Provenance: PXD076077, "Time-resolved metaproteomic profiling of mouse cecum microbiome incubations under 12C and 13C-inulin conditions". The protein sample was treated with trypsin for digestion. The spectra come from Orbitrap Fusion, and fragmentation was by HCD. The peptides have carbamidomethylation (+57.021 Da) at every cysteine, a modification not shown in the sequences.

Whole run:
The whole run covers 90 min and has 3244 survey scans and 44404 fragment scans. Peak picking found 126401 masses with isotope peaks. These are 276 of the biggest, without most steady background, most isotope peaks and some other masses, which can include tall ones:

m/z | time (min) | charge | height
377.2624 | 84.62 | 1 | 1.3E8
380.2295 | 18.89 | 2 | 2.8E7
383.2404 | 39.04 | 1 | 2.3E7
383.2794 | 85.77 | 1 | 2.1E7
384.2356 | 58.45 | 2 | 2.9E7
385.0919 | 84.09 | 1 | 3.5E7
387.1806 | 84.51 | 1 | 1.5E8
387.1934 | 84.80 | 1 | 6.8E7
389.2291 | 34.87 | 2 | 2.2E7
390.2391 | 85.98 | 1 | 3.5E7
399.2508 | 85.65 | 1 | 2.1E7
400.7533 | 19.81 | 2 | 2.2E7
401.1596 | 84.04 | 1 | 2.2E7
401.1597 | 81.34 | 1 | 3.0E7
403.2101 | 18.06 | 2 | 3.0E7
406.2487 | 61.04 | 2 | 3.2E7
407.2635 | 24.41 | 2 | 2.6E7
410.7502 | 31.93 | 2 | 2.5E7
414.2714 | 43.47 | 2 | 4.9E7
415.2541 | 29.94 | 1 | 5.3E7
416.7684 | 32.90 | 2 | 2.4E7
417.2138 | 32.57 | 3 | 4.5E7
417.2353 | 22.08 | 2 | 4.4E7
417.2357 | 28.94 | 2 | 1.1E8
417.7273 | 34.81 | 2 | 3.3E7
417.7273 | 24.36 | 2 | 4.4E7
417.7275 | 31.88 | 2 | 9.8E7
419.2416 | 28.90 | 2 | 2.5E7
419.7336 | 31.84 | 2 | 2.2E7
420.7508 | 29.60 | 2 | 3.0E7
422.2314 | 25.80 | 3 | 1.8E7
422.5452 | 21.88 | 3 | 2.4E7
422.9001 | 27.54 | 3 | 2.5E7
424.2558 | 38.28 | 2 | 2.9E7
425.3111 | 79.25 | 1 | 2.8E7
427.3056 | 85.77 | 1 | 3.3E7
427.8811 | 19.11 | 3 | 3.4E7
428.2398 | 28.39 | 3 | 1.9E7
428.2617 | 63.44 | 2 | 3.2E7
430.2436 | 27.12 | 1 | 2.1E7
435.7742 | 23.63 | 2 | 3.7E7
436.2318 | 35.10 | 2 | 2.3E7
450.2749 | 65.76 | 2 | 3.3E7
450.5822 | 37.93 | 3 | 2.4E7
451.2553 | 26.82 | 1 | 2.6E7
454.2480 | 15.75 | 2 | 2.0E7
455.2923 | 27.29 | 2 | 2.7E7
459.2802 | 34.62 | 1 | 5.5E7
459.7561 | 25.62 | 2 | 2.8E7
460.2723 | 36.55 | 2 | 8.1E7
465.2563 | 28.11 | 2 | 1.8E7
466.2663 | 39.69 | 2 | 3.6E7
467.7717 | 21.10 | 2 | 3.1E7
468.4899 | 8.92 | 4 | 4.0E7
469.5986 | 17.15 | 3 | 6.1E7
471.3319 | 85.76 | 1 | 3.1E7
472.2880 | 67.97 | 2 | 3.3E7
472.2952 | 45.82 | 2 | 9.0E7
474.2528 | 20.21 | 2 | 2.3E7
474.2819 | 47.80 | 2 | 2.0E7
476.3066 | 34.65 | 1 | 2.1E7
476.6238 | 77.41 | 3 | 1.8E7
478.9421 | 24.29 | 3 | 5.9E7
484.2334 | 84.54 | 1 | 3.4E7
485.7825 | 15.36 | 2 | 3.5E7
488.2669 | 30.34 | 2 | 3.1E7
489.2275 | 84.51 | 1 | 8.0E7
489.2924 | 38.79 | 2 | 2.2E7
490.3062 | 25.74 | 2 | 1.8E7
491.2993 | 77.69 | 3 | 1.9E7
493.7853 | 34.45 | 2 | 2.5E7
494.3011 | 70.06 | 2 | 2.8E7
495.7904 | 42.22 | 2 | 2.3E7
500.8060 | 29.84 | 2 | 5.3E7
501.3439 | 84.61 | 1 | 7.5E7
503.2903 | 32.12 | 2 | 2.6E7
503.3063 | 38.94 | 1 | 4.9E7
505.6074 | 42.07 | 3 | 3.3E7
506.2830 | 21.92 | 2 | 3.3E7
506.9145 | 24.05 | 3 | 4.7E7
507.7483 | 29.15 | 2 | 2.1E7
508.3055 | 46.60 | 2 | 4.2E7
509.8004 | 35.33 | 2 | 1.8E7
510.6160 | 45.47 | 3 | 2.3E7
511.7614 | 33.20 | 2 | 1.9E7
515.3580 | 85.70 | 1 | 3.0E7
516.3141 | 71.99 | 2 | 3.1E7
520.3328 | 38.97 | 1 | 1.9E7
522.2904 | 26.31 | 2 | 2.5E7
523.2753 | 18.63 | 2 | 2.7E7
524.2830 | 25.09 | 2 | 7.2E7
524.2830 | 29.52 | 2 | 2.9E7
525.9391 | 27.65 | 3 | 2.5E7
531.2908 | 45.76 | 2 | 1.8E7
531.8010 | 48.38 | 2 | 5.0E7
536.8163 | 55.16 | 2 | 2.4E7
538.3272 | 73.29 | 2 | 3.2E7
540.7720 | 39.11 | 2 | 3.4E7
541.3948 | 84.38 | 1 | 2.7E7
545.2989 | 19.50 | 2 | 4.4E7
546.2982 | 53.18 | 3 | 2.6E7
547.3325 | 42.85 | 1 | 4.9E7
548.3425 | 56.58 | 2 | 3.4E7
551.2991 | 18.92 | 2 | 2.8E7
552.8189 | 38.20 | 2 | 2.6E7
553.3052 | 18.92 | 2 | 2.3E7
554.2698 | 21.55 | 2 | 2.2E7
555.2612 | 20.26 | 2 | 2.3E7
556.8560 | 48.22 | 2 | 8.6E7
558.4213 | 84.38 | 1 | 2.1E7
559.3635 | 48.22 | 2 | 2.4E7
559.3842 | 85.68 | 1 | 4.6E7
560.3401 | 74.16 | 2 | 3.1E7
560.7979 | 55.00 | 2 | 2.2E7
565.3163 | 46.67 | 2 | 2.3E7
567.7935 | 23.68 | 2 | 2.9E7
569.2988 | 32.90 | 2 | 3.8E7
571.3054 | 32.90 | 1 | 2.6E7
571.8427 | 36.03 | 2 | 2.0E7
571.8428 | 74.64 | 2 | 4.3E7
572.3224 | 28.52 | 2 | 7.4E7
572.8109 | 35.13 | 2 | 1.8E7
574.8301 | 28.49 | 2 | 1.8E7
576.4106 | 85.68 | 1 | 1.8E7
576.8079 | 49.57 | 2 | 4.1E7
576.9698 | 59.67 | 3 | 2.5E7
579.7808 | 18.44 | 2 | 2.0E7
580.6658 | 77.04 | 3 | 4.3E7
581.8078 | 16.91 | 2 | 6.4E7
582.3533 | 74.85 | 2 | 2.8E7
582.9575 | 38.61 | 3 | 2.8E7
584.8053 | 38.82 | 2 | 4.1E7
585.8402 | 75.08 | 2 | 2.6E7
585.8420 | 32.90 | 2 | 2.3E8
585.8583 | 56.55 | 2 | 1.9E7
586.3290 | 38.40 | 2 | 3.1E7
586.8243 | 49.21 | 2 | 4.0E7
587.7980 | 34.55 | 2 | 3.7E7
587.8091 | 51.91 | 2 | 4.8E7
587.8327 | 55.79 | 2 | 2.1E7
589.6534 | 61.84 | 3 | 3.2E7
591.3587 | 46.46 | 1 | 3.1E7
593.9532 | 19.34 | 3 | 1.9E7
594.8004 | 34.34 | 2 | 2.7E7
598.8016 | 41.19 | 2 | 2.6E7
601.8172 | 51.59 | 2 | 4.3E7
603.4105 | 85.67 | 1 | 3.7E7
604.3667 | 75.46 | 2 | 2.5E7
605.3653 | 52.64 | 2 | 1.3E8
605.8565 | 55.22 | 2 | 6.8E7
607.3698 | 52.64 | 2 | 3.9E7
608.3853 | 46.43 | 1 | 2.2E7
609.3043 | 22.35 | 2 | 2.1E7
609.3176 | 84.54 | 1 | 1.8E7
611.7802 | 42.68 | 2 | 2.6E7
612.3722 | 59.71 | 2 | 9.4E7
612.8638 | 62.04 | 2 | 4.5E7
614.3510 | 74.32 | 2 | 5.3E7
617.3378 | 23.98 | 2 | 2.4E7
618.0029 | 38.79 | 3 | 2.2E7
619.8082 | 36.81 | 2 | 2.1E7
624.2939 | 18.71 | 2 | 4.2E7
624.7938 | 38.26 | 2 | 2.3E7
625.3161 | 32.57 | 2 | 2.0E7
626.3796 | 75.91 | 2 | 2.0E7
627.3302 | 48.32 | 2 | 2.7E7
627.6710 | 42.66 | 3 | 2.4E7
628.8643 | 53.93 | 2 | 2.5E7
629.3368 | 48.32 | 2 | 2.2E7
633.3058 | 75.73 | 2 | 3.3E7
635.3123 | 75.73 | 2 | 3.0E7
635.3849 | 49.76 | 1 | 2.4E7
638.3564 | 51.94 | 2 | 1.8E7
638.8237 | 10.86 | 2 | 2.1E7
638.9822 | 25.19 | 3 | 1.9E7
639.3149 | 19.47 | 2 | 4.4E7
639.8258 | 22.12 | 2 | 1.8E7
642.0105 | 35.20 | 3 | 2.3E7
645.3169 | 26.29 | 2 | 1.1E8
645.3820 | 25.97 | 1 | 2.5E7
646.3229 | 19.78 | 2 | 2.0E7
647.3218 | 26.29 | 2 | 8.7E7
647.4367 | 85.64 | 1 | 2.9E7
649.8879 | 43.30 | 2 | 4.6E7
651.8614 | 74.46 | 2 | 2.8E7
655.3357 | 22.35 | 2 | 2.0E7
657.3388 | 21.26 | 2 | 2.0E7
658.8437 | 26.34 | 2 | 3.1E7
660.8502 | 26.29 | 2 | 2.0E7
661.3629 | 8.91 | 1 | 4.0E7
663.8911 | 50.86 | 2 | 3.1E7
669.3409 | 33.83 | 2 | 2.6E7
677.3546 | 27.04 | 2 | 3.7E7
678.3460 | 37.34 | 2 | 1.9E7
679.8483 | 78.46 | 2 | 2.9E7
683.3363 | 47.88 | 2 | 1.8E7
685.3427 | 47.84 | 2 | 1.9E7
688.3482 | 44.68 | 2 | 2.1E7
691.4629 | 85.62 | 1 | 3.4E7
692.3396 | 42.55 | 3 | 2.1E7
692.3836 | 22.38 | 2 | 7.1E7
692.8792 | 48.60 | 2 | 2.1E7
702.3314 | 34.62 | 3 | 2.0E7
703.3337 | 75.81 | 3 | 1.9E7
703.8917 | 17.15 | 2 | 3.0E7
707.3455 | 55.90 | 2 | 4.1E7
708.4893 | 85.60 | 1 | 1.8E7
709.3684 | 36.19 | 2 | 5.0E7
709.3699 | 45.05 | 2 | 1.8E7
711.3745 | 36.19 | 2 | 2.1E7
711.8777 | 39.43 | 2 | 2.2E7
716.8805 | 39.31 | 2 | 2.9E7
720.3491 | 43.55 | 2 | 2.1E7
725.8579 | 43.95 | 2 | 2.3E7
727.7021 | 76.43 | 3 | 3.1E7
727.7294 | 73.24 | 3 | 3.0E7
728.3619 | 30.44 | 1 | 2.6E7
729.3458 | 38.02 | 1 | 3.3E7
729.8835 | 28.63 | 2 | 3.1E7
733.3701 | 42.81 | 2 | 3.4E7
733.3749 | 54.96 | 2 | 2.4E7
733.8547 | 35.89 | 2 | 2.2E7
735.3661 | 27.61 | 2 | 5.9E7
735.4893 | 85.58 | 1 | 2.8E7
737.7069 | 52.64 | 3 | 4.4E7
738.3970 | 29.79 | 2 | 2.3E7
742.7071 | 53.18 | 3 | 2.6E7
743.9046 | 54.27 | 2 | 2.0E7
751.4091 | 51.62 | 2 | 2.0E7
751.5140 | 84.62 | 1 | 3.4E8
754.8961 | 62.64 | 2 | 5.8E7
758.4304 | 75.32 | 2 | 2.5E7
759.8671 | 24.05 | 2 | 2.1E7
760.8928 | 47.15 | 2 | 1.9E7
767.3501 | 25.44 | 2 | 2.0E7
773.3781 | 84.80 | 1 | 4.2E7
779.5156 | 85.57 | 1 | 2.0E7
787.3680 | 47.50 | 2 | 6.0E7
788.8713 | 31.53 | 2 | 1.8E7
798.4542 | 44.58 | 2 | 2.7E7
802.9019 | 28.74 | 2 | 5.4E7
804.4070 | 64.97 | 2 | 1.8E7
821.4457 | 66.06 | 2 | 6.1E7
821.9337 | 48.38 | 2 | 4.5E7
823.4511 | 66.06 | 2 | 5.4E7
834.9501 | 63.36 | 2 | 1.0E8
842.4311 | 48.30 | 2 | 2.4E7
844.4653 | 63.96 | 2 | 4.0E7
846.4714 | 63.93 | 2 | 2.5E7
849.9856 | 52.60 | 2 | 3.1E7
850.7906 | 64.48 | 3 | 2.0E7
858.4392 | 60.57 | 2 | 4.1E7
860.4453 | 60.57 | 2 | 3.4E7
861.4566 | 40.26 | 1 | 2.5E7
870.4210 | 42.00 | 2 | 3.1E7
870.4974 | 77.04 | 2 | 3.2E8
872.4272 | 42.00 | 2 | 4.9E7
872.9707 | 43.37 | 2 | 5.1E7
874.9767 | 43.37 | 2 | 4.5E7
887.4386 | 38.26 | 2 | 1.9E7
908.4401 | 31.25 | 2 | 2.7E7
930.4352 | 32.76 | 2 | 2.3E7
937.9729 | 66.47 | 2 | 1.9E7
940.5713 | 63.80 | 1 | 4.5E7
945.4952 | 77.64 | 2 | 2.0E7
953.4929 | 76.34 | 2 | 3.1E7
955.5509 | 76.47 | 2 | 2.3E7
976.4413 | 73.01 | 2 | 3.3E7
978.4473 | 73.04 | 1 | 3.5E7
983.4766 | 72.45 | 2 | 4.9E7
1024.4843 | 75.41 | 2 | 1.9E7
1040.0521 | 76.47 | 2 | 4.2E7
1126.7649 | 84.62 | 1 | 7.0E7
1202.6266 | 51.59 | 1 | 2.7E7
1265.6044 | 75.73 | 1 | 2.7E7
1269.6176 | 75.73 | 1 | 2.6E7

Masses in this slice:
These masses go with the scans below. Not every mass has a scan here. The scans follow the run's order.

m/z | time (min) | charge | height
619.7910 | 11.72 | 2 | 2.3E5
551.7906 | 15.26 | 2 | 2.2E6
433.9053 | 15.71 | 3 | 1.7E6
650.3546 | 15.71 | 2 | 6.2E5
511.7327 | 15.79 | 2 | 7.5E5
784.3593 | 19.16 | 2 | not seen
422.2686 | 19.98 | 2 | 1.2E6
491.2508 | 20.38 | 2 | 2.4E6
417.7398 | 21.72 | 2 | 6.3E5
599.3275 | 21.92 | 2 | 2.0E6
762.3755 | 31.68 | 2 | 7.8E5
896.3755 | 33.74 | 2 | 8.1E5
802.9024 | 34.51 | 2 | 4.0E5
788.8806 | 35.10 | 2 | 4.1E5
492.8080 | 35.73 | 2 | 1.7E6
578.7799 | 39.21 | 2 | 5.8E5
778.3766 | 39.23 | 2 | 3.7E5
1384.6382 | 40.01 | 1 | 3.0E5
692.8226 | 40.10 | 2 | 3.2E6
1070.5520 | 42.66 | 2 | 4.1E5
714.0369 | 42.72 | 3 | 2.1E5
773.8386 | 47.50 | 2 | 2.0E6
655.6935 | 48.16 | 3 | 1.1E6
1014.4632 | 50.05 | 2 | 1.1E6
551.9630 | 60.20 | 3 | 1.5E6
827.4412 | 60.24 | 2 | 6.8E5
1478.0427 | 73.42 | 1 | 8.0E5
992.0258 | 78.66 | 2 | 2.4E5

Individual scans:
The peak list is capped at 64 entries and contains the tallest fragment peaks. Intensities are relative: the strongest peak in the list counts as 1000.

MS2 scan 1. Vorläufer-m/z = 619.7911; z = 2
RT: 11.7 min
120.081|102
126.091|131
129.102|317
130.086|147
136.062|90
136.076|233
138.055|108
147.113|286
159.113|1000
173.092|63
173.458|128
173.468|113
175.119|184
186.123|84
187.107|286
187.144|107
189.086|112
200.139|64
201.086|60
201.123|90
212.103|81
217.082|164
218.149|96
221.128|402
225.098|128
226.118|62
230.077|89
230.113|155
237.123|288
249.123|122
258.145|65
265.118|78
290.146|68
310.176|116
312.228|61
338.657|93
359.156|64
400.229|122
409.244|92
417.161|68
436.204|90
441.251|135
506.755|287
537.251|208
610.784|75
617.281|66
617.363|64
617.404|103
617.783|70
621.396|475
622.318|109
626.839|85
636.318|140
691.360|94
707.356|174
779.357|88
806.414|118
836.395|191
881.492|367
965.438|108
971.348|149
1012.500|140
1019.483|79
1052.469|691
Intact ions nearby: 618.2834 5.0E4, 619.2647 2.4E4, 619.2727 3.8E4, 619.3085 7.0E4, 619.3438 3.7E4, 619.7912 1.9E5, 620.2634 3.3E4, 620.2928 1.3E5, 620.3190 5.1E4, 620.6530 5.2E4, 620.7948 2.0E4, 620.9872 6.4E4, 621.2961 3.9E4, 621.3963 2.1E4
Interpretation: DNNLDEMKEK selected as M+3 (unlikely, 35%)
Peak annotations: y1-H2O at 129.102; y1 at 147.113; y1-NH3 at 130.086; b2 at 230.077; y6 at 779.357; y2-H2O at 258.145

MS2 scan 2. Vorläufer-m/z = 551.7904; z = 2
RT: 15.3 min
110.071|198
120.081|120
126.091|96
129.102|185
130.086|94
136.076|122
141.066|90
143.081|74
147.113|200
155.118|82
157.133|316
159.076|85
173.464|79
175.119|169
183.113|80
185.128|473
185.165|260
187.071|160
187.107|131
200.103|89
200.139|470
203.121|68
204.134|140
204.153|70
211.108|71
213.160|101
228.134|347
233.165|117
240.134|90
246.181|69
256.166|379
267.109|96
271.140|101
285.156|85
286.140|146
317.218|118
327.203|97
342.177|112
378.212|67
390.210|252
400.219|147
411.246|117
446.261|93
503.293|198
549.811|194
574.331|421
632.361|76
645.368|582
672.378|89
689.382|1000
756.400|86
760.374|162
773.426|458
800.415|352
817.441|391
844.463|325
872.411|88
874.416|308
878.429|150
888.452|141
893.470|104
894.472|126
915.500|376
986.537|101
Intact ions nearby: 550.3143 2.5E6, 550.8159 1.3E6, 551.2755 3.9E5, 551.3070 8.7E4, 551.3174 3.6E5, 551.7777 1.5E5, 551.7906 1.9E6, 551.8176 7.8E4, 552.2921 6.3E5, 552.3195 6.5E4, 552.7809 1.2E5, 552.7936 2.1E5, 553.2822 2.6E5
Interpretation: ADVQGSVEAVK (confident, 99%)
Peak annotations: y7 at 689.382; y8 at 817.441; y8-NH3 at 800.415; y1 at 147.113; y1-H2O at 129.102; b2 at 187.071; y8-H2O++ at 400.219; b3 at 286.140; y3 at 317.218; y1-NH3 at 130.086; y4 at 446.261; a2 at 159.076; VQG internal at 285.156; y6 at 632.361; y2 at 246.181

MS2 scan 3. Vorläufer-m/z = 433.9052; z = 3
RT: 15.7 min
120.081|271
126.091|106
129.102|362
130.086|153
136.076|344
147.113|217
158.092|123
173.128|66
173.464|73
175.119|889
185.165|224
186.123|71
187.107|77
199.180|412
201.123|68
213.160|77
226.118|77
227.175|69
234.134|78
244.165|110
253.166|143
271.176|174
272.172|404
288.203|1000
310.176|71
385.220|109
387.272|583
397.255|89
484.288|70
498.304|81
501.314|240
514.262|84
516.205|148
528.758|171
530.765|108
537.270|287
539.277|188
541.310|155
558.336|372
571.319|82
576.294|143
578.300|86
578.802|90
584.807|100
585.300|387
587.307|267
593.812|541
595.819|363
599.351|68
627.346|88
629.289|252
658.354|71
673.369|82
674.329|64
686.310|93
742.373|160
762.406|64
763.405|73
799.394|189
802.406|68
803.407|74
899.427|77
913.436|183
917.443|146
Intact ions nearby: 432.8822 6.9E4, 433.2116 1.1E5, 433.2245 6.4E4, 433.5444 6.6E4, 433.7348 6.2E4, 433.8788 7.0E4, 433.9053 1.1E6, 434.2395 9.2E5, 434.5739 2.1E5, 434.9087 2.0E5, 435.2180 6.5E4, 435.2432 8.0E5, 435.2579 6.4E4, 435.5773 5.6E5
Interpretation: IIRDEDGNVLR (confident, 99%)
Peak annotations: y2 at 288.203; y1 at 175.119; y3 at 387.272; y10++ at 593.812; a2 at 199.180; y10-NH3++ at 585.300; y5 at 558.336; y9++ at 537.270; y4 at 501.314; VL-CO internal at 185.165; b7 at 799.394; b8 at 913.436; y2-NH3 at 271.176; y9-NH3++ at 528.758; b6 at 742.373; y5-NH3 at 541.310; RDED internal at 516.205; y1-NH3 at 158.092; IRD internal at 385.220; y10-H2O++ at 584.807; b5 at 627.346; IRDE internal at 514.262; y6 at 673.369; b4 at 498.304; VL internal at 213.160; y8-H2O at 899.427; y4-NH3 at 484.288; b2 at 227.175; a5 at 599.351; y7 at 802.406

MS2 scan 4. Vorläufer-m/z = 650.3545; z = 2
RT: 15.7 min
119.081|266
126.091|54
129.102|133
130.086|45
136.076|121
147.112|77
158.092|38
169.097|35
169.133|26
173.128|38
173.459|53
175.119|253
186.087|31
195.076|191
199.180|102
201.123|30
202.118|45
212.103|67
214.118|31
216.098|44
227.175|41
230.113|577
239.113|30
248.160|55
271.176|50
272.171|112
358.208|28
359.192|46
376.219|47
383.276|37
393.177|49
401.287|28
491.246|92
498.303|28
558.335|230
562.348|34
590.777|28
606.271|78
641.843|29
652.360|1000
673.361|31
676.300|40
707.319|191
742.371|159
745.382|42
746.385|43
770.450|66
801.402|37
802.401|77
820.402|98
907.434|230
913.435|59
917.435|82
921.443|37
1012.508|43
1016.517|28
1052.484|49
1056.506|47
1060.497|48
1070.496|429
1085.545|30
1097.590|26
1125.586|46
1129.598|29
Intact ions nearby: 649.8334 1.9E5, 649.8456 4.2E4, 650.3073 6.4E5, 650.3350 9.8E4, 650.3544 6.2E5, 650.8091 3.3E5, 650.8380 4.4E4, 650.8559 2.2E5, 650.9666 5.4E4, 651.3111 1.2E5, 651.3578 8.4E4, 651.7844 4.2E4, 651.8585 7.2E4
The same neutral mass as scan 3, in a different charge state and at about the same time. The peaks in common include that scan's b2, b4, b6, b8, y1, y5, y6 and y7.
Interpretation: IIRDEDGNVLR (confident, 99%)
Peak annotations: y1 at 175.119; y5 at 558.335; b6 at 742.371; a2 at 199.180; y8 at 917.435; y7 at 802.401; b8 at 913.435; y2-NH3 at 271.176; y9-NH3 at 1056.506; b10 at 1125.586; b9 at 1012.508; b2 at 227.175; y1-NH3 at 158.092; b3 at 383.276; y6 at 673.361; p-NH3++ at 641.843; b4 at 498.303; a10 at 1097.590
Further peaks fit a co-eluting peptide: TQYSLTDDQTK, charge 2, m/z 650.31; its peaks: y1 at 147.112; b2 at 230.113; y2 at 248.160; y3 at 376.219; b3 at 393.177; y4 at 491.246; y5 at 606.271; y6 at 707.319; y7 at 820.402; y8 at 907.434; y9 at 1070.496

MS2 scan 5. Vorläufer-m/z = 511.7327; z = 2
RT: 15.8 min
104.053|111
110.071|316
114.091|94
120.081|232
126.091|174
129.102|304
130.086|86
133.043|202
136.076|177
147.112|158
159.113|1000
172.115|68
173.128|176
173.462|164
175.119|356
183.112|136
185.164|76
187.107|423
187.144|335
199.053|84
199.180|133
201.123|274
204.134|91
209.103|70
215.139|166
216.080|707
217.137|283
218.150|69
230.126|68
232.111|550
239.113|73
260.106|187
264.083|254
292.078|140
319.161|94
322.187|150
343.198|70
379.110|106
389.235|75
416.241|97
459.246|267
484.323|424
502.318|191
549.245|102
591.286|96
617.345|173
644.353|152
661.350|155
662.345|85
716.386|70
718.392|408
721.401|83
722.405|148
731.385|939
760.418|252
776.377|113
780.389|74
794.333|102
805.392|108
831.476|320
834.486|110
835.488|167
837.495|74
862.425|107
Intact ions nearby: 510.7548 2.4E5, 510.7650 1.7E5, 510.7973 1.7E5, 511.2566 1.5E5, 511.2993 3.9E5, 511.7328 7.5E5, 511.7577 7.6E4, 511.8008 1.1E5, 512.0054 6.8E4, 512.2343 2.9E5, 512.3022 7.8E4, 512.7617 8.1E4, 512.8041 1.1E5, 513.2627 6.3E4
Interpretation: CMSCPIVR (confident, 99%)
Peak annotations: y6 at 731.385; y4 at 484.323; y1 at 175.119; a2 at 264.083; a1 at 133.043; y5 at 644.353; b2 at 292.078; M immonium at 104.053; y7 at 862.425; b3 at 379.110

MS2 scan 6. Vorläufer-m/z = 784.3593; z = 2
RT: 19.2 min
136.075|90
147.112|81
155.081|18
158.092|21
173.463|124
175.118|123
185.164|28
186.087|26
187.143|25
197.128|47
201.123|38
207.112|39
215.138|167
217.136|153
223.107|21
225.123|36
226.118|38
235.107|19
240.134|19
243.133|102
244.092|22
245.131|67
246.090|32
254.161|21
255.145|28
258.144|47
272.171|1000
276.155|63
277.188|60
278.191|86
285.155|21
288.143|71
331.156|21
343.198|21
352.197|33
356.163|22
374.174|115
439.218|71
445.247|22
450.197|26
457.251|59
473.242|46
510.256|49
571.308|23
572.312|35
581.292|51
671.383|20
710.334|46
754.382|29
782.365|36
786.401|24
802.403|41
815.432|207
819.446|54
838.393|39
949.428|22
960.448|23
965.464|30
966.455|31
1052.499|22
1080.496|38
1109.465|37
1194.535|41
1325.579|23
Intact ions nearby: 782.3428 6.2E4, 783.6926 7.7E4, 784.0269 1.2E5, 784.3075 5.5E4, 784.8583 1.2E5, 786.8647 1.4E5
Interpretation: ELMNNQQEAAYEK (confident, 99%)
Peak annotations: a2 at 215.138; b3 at 374.174; b2 at 243.133; Y immonium at 136.075; y1 at 147.112; y3 at 439.218; y2 at 276.155; y5 at 581.292; y4 at 510.256; y2-H2O at 258.144; y6 at 710.334; y10 at 1194.535; y7 at 838.393; y9 at 1080.496; b2-H2O at 225.123; y8 at 966.455; y11 at 1325.579; b3-H2O at 356.163; y8-NH3 at 949.428

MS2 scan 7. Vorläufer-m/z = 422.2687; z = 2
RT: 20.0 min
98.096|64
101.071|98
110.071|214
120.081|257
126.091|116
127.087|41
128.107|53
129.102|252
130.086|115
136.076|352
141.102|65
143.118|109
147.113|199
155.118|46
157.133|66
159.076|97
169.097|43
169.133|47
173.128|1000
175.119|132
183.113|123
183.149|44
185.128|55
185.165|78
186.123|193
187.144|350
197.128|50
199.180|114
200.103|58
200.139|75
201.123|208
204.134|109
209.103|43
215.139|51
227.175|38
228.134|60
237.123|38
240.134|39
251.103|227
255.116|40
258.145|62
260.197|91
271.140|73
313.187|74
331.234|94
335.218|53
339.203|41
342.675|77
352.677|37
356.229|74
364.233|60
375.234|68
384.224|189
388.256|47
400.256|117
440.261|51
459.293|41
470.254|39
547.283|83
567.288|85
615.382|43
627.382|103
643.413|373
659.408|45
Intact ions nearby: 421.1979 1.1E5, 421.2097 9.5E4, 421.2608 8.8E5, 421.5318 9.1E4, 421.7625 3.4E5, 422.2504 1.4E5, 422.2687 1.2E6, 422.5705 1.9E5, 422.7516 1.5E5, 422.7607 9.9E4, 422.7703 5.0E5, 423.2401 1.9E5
Interpretation: TVGAAIAIK (probable, 90%); LSGGVAVIK (unlikely, 5%)
Peak annotations under the best match: a2 at 173.128; y7 at 643.413; y1-H2O at 129.102; b2 at 201.123; y1 at 147.113; b2-H2O at 183.113; y1-NH3 at 130.086; y3 at 331.234; y2 at 260.197; GAAI internal at 313.187; b3 at 258.145; VGA internal at 228.134; GAA internal at 200.103; b3-H2O at 240.134

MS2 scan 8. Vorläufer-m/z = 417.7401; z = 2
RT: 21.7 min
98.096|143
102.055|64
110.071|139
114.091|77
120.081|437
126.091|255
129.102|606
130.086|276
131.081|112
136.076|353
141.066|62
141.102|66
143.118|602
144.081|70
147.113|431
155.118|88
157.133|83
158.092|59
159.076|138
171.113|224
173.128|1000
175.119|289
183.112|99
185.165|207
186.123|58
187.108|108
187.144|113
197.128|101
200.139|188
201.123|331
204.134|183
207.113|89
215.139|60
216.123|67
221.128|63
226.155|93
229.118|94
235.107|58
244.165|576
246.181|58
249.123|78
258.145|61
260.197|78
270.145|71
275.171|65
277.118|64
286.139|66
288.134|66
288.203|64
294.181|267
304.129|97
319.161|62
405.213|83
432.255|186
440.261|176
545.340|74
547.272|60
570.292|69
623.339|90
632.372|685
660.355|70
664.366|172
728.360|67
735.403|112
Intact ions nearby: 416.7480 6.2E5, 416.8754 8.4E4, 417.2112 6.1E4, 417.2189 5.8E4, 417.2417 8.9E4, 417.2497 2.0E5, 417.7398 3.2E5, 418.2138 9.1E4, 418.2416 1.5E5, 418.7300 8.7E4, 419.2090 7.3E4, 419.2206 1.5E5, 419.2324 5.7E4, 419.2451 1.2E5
Interpretation: VASFSVPK (probable, 95%); GISFSVPK (unlikely, 5%)
Peak annotations under the best match: y1-H2O at 129.102; a2 at 143.118; y2 at 244.165; F immonium at 120.081; y1 at 147.113; y1-NH3 at 130.086; b2 at 171.113; y6 at 664.366; y7 at 735.403; y2-H2O at 226.155; b4 at 405.213; b3 at 258.145

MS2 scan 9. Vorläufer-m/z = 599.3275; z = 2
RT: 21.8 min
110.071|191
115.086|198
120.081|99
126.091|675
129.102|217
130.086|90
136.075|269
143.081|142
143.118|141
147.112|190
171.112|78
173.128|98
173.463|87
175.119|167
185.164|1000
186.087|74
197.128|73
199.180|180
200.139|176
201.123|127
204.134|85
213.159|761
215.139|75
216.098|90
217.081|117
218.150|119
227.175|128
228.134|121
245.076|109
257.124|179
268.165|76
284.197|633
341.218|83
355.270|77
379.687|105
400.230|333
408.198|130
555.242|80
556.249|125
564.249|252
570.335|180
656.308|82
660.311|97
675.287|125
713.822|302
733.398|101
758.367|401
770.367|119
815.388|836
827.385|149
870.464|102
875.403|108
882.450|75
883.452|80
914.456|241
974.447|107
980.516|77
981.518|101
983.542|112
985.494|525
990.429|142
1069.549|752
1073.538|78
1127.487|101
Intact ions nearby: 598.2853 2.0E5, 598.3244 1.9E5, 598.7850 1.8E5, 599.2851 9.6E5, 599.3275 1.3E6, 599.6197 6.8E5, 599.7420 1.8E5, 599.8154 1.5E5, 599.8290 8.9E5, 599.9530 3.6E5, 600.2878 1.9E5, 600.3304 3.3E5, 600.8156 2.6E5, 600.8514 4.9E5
Interpretation: VIAVGPGGEVDGK (confident, 99%)
Peak annotations: a2 at 185.164; y9 at 815.388; b2 at 213.159; b3 at 284.197; y11 at 985.494; y8 at 758.367; y10 at 914.456; y1-H2O at 129.102; y1 at 147.112; y9++ at 408.198; AVG internal at 228.134; y8++ at 379.687; y1-NH3 at 130.086; y2 at 204.134; IAVG internal at 341.218; PGGEVD internal at 555.242

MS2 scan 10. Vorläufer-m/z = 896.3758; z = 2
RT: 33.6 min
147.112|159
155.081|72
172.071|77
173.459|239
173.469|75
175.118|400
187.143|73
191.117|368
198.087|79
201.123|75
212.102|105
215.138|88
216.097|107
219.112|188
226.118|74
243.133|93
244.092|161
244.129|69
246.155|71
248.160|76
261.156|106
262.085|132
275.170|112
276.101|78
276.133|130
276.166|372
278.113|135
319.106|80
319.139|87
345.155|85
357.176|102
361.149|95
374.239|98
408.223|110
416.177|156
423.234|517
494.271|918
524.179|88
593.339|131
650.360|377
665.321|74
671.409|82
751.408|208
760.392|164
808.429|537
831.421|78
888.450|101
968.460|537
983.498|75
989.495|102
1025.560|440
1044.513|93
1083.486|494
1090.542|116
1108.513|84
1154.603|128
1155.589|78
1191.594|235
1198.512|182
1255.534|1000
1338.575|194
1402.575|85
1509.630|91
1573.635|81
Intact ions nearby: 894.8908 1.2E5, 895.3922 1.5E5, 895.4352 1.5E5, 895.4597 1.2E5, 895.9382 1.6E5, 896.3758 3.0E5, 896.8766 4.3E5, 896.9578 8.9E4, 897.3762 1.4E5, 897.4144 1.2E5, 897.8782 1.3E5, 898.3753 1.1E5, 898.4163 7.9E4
Interpretation: AFGNM[Oxidation]GDDCGTGVAFTR (confident, 99%)
Peak annotations: y12 at 1255.534; y4 at 494.271; y8 at 808.429; y9 at 968.460; y3 at 423.234; y10 at 1083.486; y1 at 175.118; y6 at 650.360; y2 at 276.166; a2 at 191.117; y7 at 751.408; y13-CH4SO at 1338.575; b2 at 219.112; y11 at 1198.512; NM[Oxidation] internal at 262.085; y5 at 593.339; b3 at 276.133; GTG internal at 216.097; y15-CH4SO at 1509.630; FGN internal at 319.139; y13 at 1402.575; y15 at 1573.635; GNM[Oxidation] internal at 319.106; GTG-H2O internal at 198.087; GN internal at 172.071

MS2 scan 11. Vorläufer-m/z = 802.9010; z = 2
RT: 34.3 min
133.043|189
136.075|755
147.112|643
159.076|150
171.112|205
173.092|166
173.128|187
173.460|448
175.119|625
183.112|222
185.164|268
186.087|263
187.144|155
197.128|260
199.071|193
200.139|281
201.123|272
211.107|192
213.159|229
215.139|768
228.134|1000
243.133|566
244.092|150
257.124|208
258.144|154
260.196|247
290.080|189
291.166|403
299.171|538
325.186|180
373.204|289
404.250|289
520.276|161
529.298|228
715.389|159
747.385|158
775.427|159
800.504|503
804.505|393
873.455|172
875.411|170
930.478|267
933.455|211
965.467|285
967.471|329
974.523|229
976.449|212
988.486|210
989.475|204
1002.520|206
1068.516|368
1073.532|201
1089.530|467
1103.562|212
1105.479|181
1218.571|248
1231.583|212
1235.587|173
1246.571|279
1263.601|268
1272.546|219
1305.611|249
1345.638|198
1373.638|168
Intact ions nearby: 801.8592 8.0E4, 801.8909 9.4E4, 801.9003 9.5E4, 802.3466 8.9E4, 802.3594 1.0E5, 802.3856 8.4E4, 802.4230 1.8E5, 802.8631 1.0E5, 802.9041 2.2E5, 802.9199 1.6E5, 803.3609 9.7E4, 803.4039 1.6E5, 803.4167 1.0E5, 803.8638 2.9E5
Interpretation: ELVCEAQNTGVIGSK (confident, 99%)
Peak annotations: a2 at 215.139; y1 at 147.112; b2 at 243.133; y3 at 291.166; y4 at 404.250; y12-NH3 at 1246.571; y12 at 1263.601; y10 at 974.523; y11 at 1103.562; y13-NH3 at 1345.638; C(cam) immonium at 133.043; y8 at 775.427; TGV internal at 258.144

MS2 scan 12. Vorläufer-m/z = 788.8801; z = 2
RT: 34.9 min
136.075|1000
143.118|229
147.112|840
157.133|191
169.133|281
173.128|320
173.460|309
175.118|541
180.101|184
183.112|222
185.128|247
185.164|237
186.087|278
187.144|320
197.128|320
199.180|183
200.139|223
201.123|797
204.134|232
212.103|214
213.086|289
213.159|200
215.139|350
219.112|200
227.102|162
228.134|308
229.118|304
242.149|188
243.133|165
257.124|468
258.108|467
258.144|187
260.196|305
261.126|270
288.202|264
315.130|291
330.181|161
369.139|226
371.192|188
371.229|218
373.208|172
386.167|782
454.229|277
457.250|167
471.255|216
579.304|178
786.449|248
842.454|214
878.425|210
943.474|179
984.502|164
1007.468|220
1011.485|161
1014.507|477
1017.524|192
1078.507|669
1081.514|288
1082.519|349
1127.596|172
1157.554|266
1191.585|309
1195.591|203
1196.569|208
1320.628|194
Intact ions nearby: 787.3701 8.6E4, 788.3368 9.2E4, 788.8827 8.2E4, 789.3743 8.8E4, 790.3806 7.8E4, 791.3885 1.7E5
Interpretation: AGQEIAEM[Oxidation]NLDEIK (confident, 99%)
Peak annotations: y1 at 147.112; b4 at 386.167; y9 at 1078.507; y9-CH4SO at 1014.507; b3 at 257.124; y10 at 1191.585; y2 at 260.196; GQE internal at 315.130; b4-NH3 at 369.139; y8 at 1007.468; y3-H2O at 371.229; y7 at 878.425; y11 at 1320.628; QEI internal at 371.192; y8-CH4SO at 943.474; y10-CH4SO at 1127.596

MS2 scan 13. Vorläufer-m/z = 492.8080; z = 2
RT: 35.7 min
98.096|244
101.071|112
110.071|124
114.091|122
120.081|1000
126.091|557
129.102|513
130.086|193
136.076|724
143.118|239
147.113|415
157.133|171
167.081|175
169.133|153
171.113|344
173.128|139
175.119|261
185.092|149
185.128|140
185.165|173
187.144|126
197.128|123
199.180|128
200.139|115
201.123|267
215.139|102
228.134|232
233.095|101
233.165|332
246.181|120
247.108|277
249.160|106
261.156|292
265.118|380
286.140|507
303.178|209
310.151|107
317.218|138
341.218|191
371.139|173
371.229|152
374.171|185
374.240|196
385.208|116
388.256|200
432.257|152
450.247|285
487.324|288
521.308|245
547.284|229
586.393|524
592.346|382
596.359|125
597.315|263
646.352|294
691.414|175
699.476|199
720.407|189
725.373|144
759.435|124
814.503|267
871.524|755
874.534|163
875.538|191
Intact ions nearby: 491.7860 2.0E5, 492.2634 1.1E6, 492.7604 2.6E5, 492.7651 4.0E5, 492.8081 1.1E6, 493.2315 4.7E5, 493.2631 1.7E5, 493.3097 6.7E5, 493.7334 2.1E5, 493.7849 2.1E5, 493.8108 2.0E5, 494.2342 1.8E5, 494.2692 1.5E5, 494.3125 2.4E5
Interpretation: IGDIVVAAVK (confident, 99%)
Peak annotations: y9 at 871.524; y6 at 586.393; y1-H2O at 129.102; b3 at 286.140; y1 at 147.113; b2 at 171.113; y5 at 487.324; y8 at 814.503; a2 at 143.118; y4 at 388.256; y7 at 699.476; y1-NH3 at 130.086; VVAA internal at 341.218; y4-NH3 at 371.229; y3 at 317.218; y2 at 246.181; GDIV internal at 385.208

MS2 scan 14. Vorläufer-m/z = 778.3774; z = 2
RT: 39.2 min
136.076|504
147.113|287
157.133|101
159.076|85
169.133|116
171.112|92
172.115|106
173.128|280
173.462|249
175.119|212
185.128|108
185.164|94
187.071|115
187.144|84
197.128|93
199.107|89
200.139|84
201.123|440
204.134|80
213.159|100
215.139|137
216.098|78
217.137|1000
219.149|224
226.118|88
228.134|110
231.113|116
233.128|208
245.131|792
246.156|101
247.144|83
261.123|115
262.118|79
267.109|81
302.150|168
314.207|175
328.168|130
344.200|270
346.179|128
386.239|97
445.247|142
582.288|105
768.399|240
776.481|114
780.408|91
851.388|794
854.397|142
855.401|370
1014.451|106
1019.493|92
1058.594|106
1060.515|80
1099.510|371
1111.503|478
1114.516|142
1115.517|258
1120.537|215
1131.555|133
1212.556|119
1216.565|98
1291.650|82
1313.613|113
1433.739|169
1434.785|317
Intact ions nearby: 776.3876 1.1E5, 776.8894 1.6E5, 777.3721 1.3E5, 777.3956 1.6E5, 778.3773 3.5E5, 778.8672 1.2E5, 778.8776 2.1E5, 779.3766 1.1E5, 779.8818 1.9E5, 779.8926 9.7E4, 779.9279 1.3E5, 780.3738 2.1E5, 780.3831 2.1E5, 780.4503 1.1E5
Interpretation: MLVTPYPGDNYTGK (confident, 99%)
Peak annotations: a2 at 217.137; y8 at 851.388; b2 at 245.131; Y immonium at 136.076; y10 at 1111.503; y1 at 147.113; b3 at 344.200; LVT internal at 314.207; b4 at 445.247; y11 at 1212.556; y9 at 1014.451; y5 at 582.288; y2 at 204.134

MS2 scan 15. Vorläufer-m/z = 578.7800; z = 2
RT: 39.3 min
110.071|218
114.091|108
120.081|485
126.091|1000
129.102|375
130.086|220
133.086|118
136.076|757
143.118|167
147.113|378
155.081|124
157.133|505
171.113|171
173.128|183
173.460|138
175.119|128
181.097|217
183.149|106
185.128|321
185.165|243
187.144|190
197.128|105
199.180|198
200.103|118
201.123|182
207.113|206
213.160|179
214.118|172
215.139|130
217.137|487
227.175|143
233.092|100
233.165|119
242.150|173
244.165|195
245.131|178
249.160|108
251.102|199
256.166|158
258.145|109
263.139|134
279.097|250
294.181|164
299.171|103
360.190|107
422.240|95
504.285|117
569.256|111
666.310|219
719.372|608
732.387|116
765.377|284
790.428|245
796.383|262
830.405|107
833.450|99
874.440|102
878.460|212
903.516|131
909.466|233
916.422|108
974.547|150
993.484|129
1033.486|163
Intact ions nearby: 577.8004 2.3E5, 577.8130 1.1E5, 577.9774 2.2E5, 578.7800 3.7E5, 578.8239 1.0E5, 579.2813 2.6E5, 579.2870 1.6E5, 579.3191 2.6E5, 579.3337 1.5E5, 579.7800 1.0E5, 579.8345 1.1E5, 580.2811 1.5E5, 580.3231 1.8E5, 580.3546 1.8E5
Interpretation: YDILDDGAFK (probable, 95%)
Peak annotations: Y immonium at 136.076; F immonium at 120.081; y1 at 147.113; y1-H2O at 129.102; y7 at 765.377; b2 at 279.097; y1-NH3 at 130.086; y8 at 878.460; a2 at 251.102; y2 at 294.181; y9 at 993.484; y4 at 422.240

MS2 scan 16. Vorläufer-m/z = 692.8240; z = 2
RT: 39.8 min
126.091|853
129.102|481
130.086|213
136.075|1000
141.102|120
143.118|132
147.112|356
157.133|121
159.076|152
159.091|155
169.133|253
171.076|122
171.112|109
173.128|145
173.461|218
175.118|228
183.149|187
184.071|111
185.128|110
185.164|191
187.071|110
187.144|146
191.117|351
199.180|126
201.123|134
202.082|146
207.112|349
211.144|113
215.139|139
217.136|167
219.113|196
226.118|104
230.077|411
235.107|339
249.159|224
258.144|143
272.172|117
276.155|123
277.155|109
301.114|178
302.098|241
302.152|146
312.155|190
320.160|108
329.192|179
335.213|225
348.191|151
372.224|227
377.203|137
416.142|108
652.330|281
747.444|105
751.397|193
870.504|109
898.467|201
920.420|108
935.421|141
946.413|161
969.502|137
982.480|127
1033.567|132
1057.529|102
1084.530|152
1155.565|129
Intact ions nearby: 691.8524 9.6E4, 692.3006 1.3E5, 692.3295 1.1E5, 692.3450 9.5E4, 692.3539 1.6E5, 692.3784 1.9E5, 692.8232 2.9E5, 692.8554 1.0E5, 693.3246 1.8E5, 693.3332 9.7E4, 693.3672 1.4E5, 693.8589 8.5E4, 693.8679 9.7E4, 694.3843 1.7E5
Interpretation: NDADAFVFQTEK (confident, 99%)
Peak annotations: y1-H2O at 129.102; b2 at 230.077; y1 at 147.112; y5 at 652.330; DAD internal at 302.098; y1-NH3 at 130.086; y7 at 898.467; y6 at 751.397; b3 at 301.114; y9 at 1084.530; a2 at 202.082; y2-H2O at 258.144; y3 at 377.203; y8 at 969.502; y10 at 1155.565; y2 at 276.155; b4 at 416.142

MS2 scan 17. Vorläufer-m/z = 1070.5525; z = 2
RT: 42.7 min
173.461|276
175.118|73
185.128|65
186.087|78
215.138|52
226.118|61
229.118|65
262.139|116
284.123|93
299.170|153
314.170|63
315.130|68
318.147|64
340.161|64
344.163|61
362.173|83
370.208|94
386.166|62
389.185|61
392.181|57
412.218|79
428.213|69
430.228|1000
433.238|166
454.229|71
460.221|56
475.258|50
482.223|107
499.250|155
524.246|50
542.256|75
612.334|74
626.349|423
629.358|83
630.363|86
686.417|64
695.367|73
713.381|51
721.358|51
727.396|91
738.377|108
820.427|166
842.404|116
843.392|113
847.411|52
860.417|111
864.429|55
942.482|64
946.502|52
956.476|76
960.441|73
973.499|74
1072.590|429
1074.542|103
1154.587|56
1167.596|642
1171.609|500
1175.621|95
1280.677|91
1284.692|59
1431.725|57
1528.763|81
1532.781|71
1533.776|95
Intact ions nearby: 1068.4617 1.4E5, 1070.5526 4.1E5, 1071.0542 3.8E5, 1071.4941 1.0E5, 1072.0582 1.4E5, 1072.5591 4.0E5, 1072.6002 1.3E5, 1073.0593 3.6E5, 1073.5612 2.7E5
Interpretation: LANAELTM[Oxidation]IPQNTTPVPADK (confident, 99%)
Peak annotations: y4 at 430.228; y11 at 1167.596; y6 at 626.349; b5 at 499.250; b3 at 299.170; y2 at 262.139; b8-H2O at 842.404; b8-NH3 at 843.392; b8 at 860.417; b5-NH3 at 482.223; b4 at 370.208; PAD internal at 284.123; y7 at 727.396; y12 at 1280.677; LTM[Oxidation] internal at 362.173; y14 at 1528.763; y4-H2O at 412.218; AN internal at 186.087; b9-NH3 at 956.476; PQNTT internal at 542.256; b6 at 612.334; b9 at 973.499; b7-H2O at 695.367; NAEL internal at 428.213; NAE internal at 315.130; b2 at 185.128; y9 at 942.482; PQN internal at 340.161; AEL internal at 314.170; ANAE internal at 386.166; PQ internal at 226.118; LTM[Oxidation]-H2O internal at 344.163; LT internal at 215.138; b7 at 713.381; LTM[Oxidation]I internal at 475.258

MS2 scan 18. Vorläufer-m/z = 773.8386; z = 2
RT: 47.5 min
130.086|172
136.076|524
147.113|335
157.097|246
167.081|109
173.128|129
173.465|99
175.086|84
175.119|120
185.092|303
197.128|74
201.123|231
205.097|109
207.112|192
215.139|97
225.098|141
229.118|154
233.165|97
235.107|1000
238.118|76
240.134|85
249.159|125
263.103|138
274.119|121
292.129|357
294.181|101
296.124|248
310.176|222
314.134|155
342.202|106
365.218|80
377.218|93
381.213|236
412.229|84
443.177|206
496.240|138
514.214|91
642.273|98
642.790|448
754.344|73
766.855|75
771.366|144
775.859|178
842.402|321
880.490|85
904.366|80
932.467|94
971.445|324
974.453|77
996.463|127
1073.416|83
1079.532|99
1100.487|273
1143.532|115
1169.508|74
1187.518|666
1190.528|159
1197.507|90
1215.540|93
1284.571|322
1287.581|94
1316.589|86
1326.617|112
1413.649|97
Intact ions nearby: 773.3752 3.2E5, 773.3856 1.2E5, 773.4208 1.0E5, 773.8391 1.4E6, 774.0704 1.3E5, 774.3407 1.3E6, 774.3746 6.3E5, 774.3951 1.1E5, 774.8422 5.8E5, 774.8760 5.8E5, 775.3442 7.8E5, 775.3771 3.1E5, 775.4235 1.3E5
Interpretation: DFPSEEAQFDAYK (confident, 99%)
Peak annotations: a2 at 235.107; y10 at 1187.518; Y immonium at 136.076; y11++ at 642.790; y1 at 147.113; y8 at 971.445; y11 at 1284.571; y7 at 842.402; PS internal at 185.092; y9 at 1100.487; PSE-H2O internal at 296.124; PS-CO internal at 157.097; y3 at 381.213; y2 at 310.176; PSEE internal at 443.177; y1-NH3 at 130.086; PSE internal at 314.134; y6 at 771.366; y4 at 496.240; b2 at 263.103; PS-H2O internal at 167.081; PSEEAQ internal at 642.273; PSEEA internal at 514.214; b8 at 904.366; y10-H2O at 1169.508; y6-NH3 at 754.344
Further peaks fit a co-eluting peptide: FGSLFDATQTM[Oxidation]VSK, charge 2, m/z 774.37; its peaks: b2 at 205.097; b3 at 292.129; y9 at 996.463; y10 at 1143.532; b11 at 1215.540

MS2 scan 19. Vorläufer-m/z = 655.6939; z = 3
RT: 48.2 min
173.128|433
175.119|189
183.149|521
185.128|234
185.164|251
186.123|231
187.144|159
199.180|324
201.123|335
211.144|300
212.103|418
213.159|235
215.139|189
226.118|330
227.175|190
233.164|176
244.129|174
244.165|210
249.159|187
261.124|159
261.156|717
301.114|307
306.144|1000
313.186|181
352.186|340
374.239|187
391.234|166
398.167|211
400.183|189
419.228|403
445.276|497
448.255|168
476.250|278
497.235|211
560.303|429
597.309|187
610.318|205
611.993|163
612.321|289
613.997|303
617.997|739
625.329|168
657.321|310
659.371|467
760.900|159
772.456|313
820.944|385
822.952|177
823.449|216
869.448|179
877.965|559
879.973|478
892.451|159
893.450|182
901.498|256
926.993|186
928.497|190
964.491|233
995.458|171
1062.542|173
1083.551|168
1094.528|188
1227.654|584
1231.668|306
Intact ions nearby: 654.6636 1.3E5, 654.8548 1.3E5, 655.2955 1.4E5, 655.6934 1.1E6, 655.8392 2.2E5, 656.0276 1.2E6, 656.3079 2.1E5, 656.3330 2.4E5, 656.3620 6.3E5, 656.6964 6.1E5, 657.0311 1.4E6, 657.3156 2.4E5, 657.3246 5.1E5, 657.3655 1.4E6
Interpretation: LPNGEVKPTQELVDALNK (confident, 99%)
Peak annotations: y17+++ at 617.997; y2 at 261.156; y11 at 1227.654; y16++ at 877.965; a2 at 183.149; y4 at 445.276; y6 at 659.371; y5 at 560.303; y15++ at 820.944; y7 at 772.456; NGE internal at 301.114; b2 at 211.144; y8 at 901.498; PNGEV internal at 497.235; PNGE internal at 398.167; b6 at 610.318; NGEV internal at 400.183; y3 at 374.239; b11++ at 597.309; y16-NH3++ at 869.448; y2-NH3 at 244.129; PNGEVK internal at 625.329; b14++ at 760.900

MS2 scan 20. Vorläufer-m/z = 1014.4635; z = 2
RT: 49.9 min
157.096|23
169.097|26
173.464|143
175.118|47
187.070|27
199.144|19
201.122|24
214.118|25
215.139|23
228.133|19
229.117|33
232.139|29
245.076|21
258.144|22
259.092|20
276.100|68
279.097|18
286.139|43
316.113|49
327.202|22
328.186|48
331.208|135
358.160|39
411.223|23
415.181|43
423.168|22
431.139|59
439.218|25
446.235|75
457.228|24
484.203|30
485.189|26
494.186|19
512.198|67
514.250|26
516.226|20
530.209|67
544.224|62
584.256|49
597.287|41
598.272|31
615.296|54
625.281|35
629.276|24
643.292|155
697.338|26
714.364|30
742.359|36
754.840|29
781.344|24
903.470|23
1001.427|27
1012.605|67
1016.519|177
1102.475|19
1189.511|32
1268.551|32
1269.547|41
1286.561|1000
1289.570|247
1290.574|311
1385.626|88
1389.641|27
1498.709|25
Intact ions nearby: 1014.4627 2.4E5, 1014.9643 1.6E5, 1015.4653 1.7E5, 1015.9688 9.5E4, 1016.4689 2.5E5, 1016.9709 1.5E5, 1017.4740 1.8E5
Interpretation: VGEEDLVPSTGYGYDDVGR (confident, 99%)
Peak annotations: y12 at 1286.561; b6 at 643.292; y3 at 331.208; y13 at 1385.626; y4 at 446.235; b5-H2O at 512.198; b5 at 530.209; GEED internal at 431.139; a6 at 615.296; GEE internal at 316.113; DLV internal at 328.186; y1 at 175.118; b3 at 286.139; b4 at 415.181; y12-H2O iso1 at 1269.547; EDL internal at 358.160; b7 at 742.359; b6-H2O at 625.281; DL internal at 229.117; y12-H2O at 1268.551; y11 at 1189.511; a7 at 714.364; y2 at 232.139; GE internal at 187.070; y9 at 1001.427; y14 at 1498.709; EDLV internal at 457.228; y7 at 781.344; DL-CO internal at 201.122; b2 at 157.096; a3 at 258.144; ED internal at 245.076; EE internal at 259.092; y10 at 1102.475; YD internal at 279.097

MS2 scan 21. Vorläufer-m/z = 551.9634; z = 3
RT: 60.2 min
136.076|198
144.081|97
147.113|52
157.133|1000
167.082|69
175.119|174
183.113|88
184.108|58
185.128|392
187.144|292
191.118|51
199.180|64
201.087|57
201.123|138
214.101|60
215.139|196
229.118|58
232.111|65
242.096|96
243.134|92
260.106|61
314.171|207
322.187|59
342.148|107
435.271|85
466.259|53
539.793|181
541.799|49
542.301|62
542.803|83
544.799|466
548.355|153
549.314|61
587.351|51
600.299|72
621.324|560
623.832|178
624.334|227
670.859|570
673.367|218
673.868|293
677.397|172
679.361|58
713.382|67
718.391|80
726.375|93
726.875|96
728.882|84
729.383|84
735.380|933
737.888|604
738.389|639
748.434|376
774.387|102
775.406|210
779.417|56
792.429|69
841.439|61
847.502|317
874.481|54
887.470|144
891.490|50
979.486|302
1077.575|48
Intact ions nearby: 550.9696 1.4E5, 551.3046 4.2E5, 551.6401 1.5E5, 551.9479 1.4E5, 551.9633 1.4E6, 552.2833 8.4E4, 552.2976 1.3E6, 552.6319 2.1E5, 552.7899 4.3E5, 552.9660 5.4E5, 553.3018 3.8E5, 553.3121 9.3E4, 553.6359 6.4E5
Interpretation: ALEVYFRPEFLNR (confident, 99%)
Peak annotations: a2 at 157.133; y11++ at 735.380; y10++ at 670.859; y9++ at 621.324; b2 at 185.128; y6 at 775.406; b3 at 314.171; Y immonium at 136.076; LE-CO internal at 215.139; y8++ at 539.793; y1 at 175.119; EV-CO internal at 201.123; y11-H2O++ iso1 at 726.875; y11-H2O++ at 726.375; LE internal at 243.134; y4 at 549.314; EV internal at 229.118; y7++ at 466.259

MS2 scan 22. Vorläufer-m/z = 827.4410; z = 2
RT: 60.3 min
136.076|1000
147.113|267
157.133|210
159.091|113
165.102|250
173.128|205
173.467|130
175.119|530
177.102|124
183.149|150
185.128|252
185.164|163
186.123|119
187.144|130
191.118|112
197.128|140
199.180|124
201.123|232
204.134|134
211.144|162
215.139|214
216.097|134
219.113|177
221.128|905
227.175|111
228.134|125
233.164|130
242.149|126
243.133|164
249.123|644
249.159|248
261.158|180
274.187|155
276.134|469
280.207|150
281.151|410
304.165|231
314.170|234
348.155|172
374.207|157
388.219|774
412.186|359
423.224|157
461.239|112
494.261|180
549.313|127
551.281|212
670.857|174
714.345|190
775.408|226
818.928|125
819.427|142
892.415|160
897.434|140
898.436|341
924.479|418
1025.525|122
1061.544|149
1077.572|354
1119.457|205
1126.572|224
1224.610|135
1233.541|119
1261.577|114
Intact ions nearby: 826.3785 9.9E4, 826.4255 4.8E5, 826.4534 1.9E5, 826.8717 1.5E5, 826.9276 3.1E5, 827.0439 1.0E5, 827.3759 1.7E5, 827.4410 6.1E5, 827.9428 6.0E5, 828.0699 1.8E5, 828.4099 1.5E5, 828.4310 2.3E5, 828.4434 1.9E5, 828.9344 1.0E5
Same neutral mass as scan 21, in a different charge state and at about the same time. The peaks in common include that scan's b2, b3, y1, y4, y6 and y10++.
Interpretation: ALEVYFRPEFLNR (probable, 90%)
Peak annotations: Y immonium at 136.076; y1 at 175.119; b2 at 185.128; b3 at 314.170; y6 at 775.408; a2 at 157.133; y10++ at 670.857; y8-NH3 at 1061.544; p-NH3++ iso1 at 819.427; y9-NH3 at 1224.610; y4 at 549.313; p-NH3++ at 818.928
Further peaks fit a co-eluting peptide: TFYITTPIYYPSGK, charge 2, m/z 825.93; its peaks: y1 at 147.113; y2 at 204.134; b2 at 249.123; y4 at 388.219; b3 at 412.186; y5 at 551.281; y6 at 714.345; y8 at 924.479; y9 at 1025.525; y10 at 1126.572

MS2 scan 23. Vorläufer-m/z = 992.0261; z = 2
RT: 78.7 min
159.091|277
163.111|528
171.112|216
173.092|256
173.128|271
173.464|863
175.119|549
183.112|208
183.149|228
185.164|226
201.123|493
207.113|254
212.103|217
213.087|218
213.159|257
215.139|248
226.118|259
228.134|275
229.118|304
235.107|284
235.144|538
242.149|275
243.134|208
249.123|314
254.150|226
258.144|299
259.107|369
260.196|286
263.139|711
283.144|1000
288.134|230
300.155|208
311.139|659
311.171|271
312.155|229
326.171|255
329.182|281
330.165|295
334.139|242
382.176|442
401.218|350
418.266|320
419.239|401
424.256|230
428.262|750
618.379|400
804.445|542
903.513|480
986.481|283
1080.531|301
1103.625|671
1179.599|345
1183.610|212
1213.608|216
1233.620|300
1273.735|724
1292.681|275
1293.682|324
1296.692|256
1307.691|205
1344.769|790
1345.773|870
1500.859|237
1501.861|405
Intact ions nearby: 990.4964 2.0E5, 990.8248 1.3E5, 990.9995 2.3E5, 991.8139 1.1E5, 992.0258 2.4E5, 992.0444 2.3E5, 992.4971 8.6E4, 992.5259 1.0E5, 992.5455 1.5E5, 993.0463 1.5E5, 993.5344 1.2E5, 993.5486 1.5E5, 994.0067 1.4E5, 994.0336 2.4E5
Interpretation: VYVTEVIVDNFSLLESR (probable, 90%)
Peak annotations: b2 at 263.139; y1 at 175.119; b7 at 804.445; a2 at 235.144; b8 at 903.513; y10 at 1179.599; y11 iso1 at 1293.682; y9 at 1080.531; y11 at 1292.681
Further peaks fit a co-eluting peptide: YFATGIAGLSVVADSLSAIK, charge 2, m/z 992.04; its peaks: y2 at 260.196; b2 at 311.139; b3 at 382.176; y4 at 418.266; y6 at 618.379; y16 at 1500.859

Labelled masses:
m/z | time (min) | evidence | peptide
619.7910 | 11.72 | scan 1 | DNNLDEMKEK selected as M+3 (only a guess)
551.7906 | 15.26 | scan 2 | ADVQGSVEAVK
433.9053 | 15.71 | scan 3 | IIRDEDGNVLR
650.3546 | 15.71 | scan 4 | IIRDEDGNVLR
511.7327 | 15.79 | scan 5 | CMSCPIVR
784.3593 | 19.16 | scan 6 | ELMNNQQEAAYEK
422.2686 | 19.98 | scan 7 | TVGAAIAIK
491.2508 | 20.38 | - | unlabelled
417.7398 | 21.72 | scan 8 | VASFSVPK
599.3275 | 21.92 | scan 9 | VIAVGPGGEVDGK
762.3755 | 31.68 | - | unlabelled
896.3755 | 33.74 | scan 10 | AFGNM[Oxidation]GDDCGTGVAFTR
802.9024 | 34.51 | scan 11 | ELVCEAQNTGVIGSK
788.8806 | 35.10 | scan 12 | AGQEIAEM[Oxidation]NLDEIK
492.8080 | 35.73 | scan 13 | IGDIVVAAVK
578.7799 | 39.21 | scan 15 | YDILDDGAFK
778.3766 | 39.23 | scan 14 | MLVTPYPGDNYTGK
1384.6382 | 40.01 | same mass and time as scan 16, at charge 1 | NDADAFVFQTEK
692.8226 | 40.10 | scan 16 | NDADAFVFQTEK
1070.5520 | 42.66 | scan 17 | LANAELTM[Oxidation]IPQNTTPVPADK
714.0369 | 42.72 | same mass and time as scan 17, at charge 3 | LANAELTM[Oxidation]IPQNTTPVPADK
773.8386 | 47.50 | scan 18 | DFPSEEAQFDAYK
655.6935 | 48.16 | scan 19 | LPNGEVKPTQELVDALNK
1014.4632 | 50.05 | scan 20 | VGEEDLVPSTGYGYDDVGR
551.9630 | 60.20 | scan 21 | ALEVYFRPEFLNR
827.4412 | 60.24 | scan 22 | ALEVYFRPEFLNR
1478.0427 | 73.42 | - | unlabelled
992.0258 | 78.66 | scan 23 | VYVTEVIVDNFSLLESR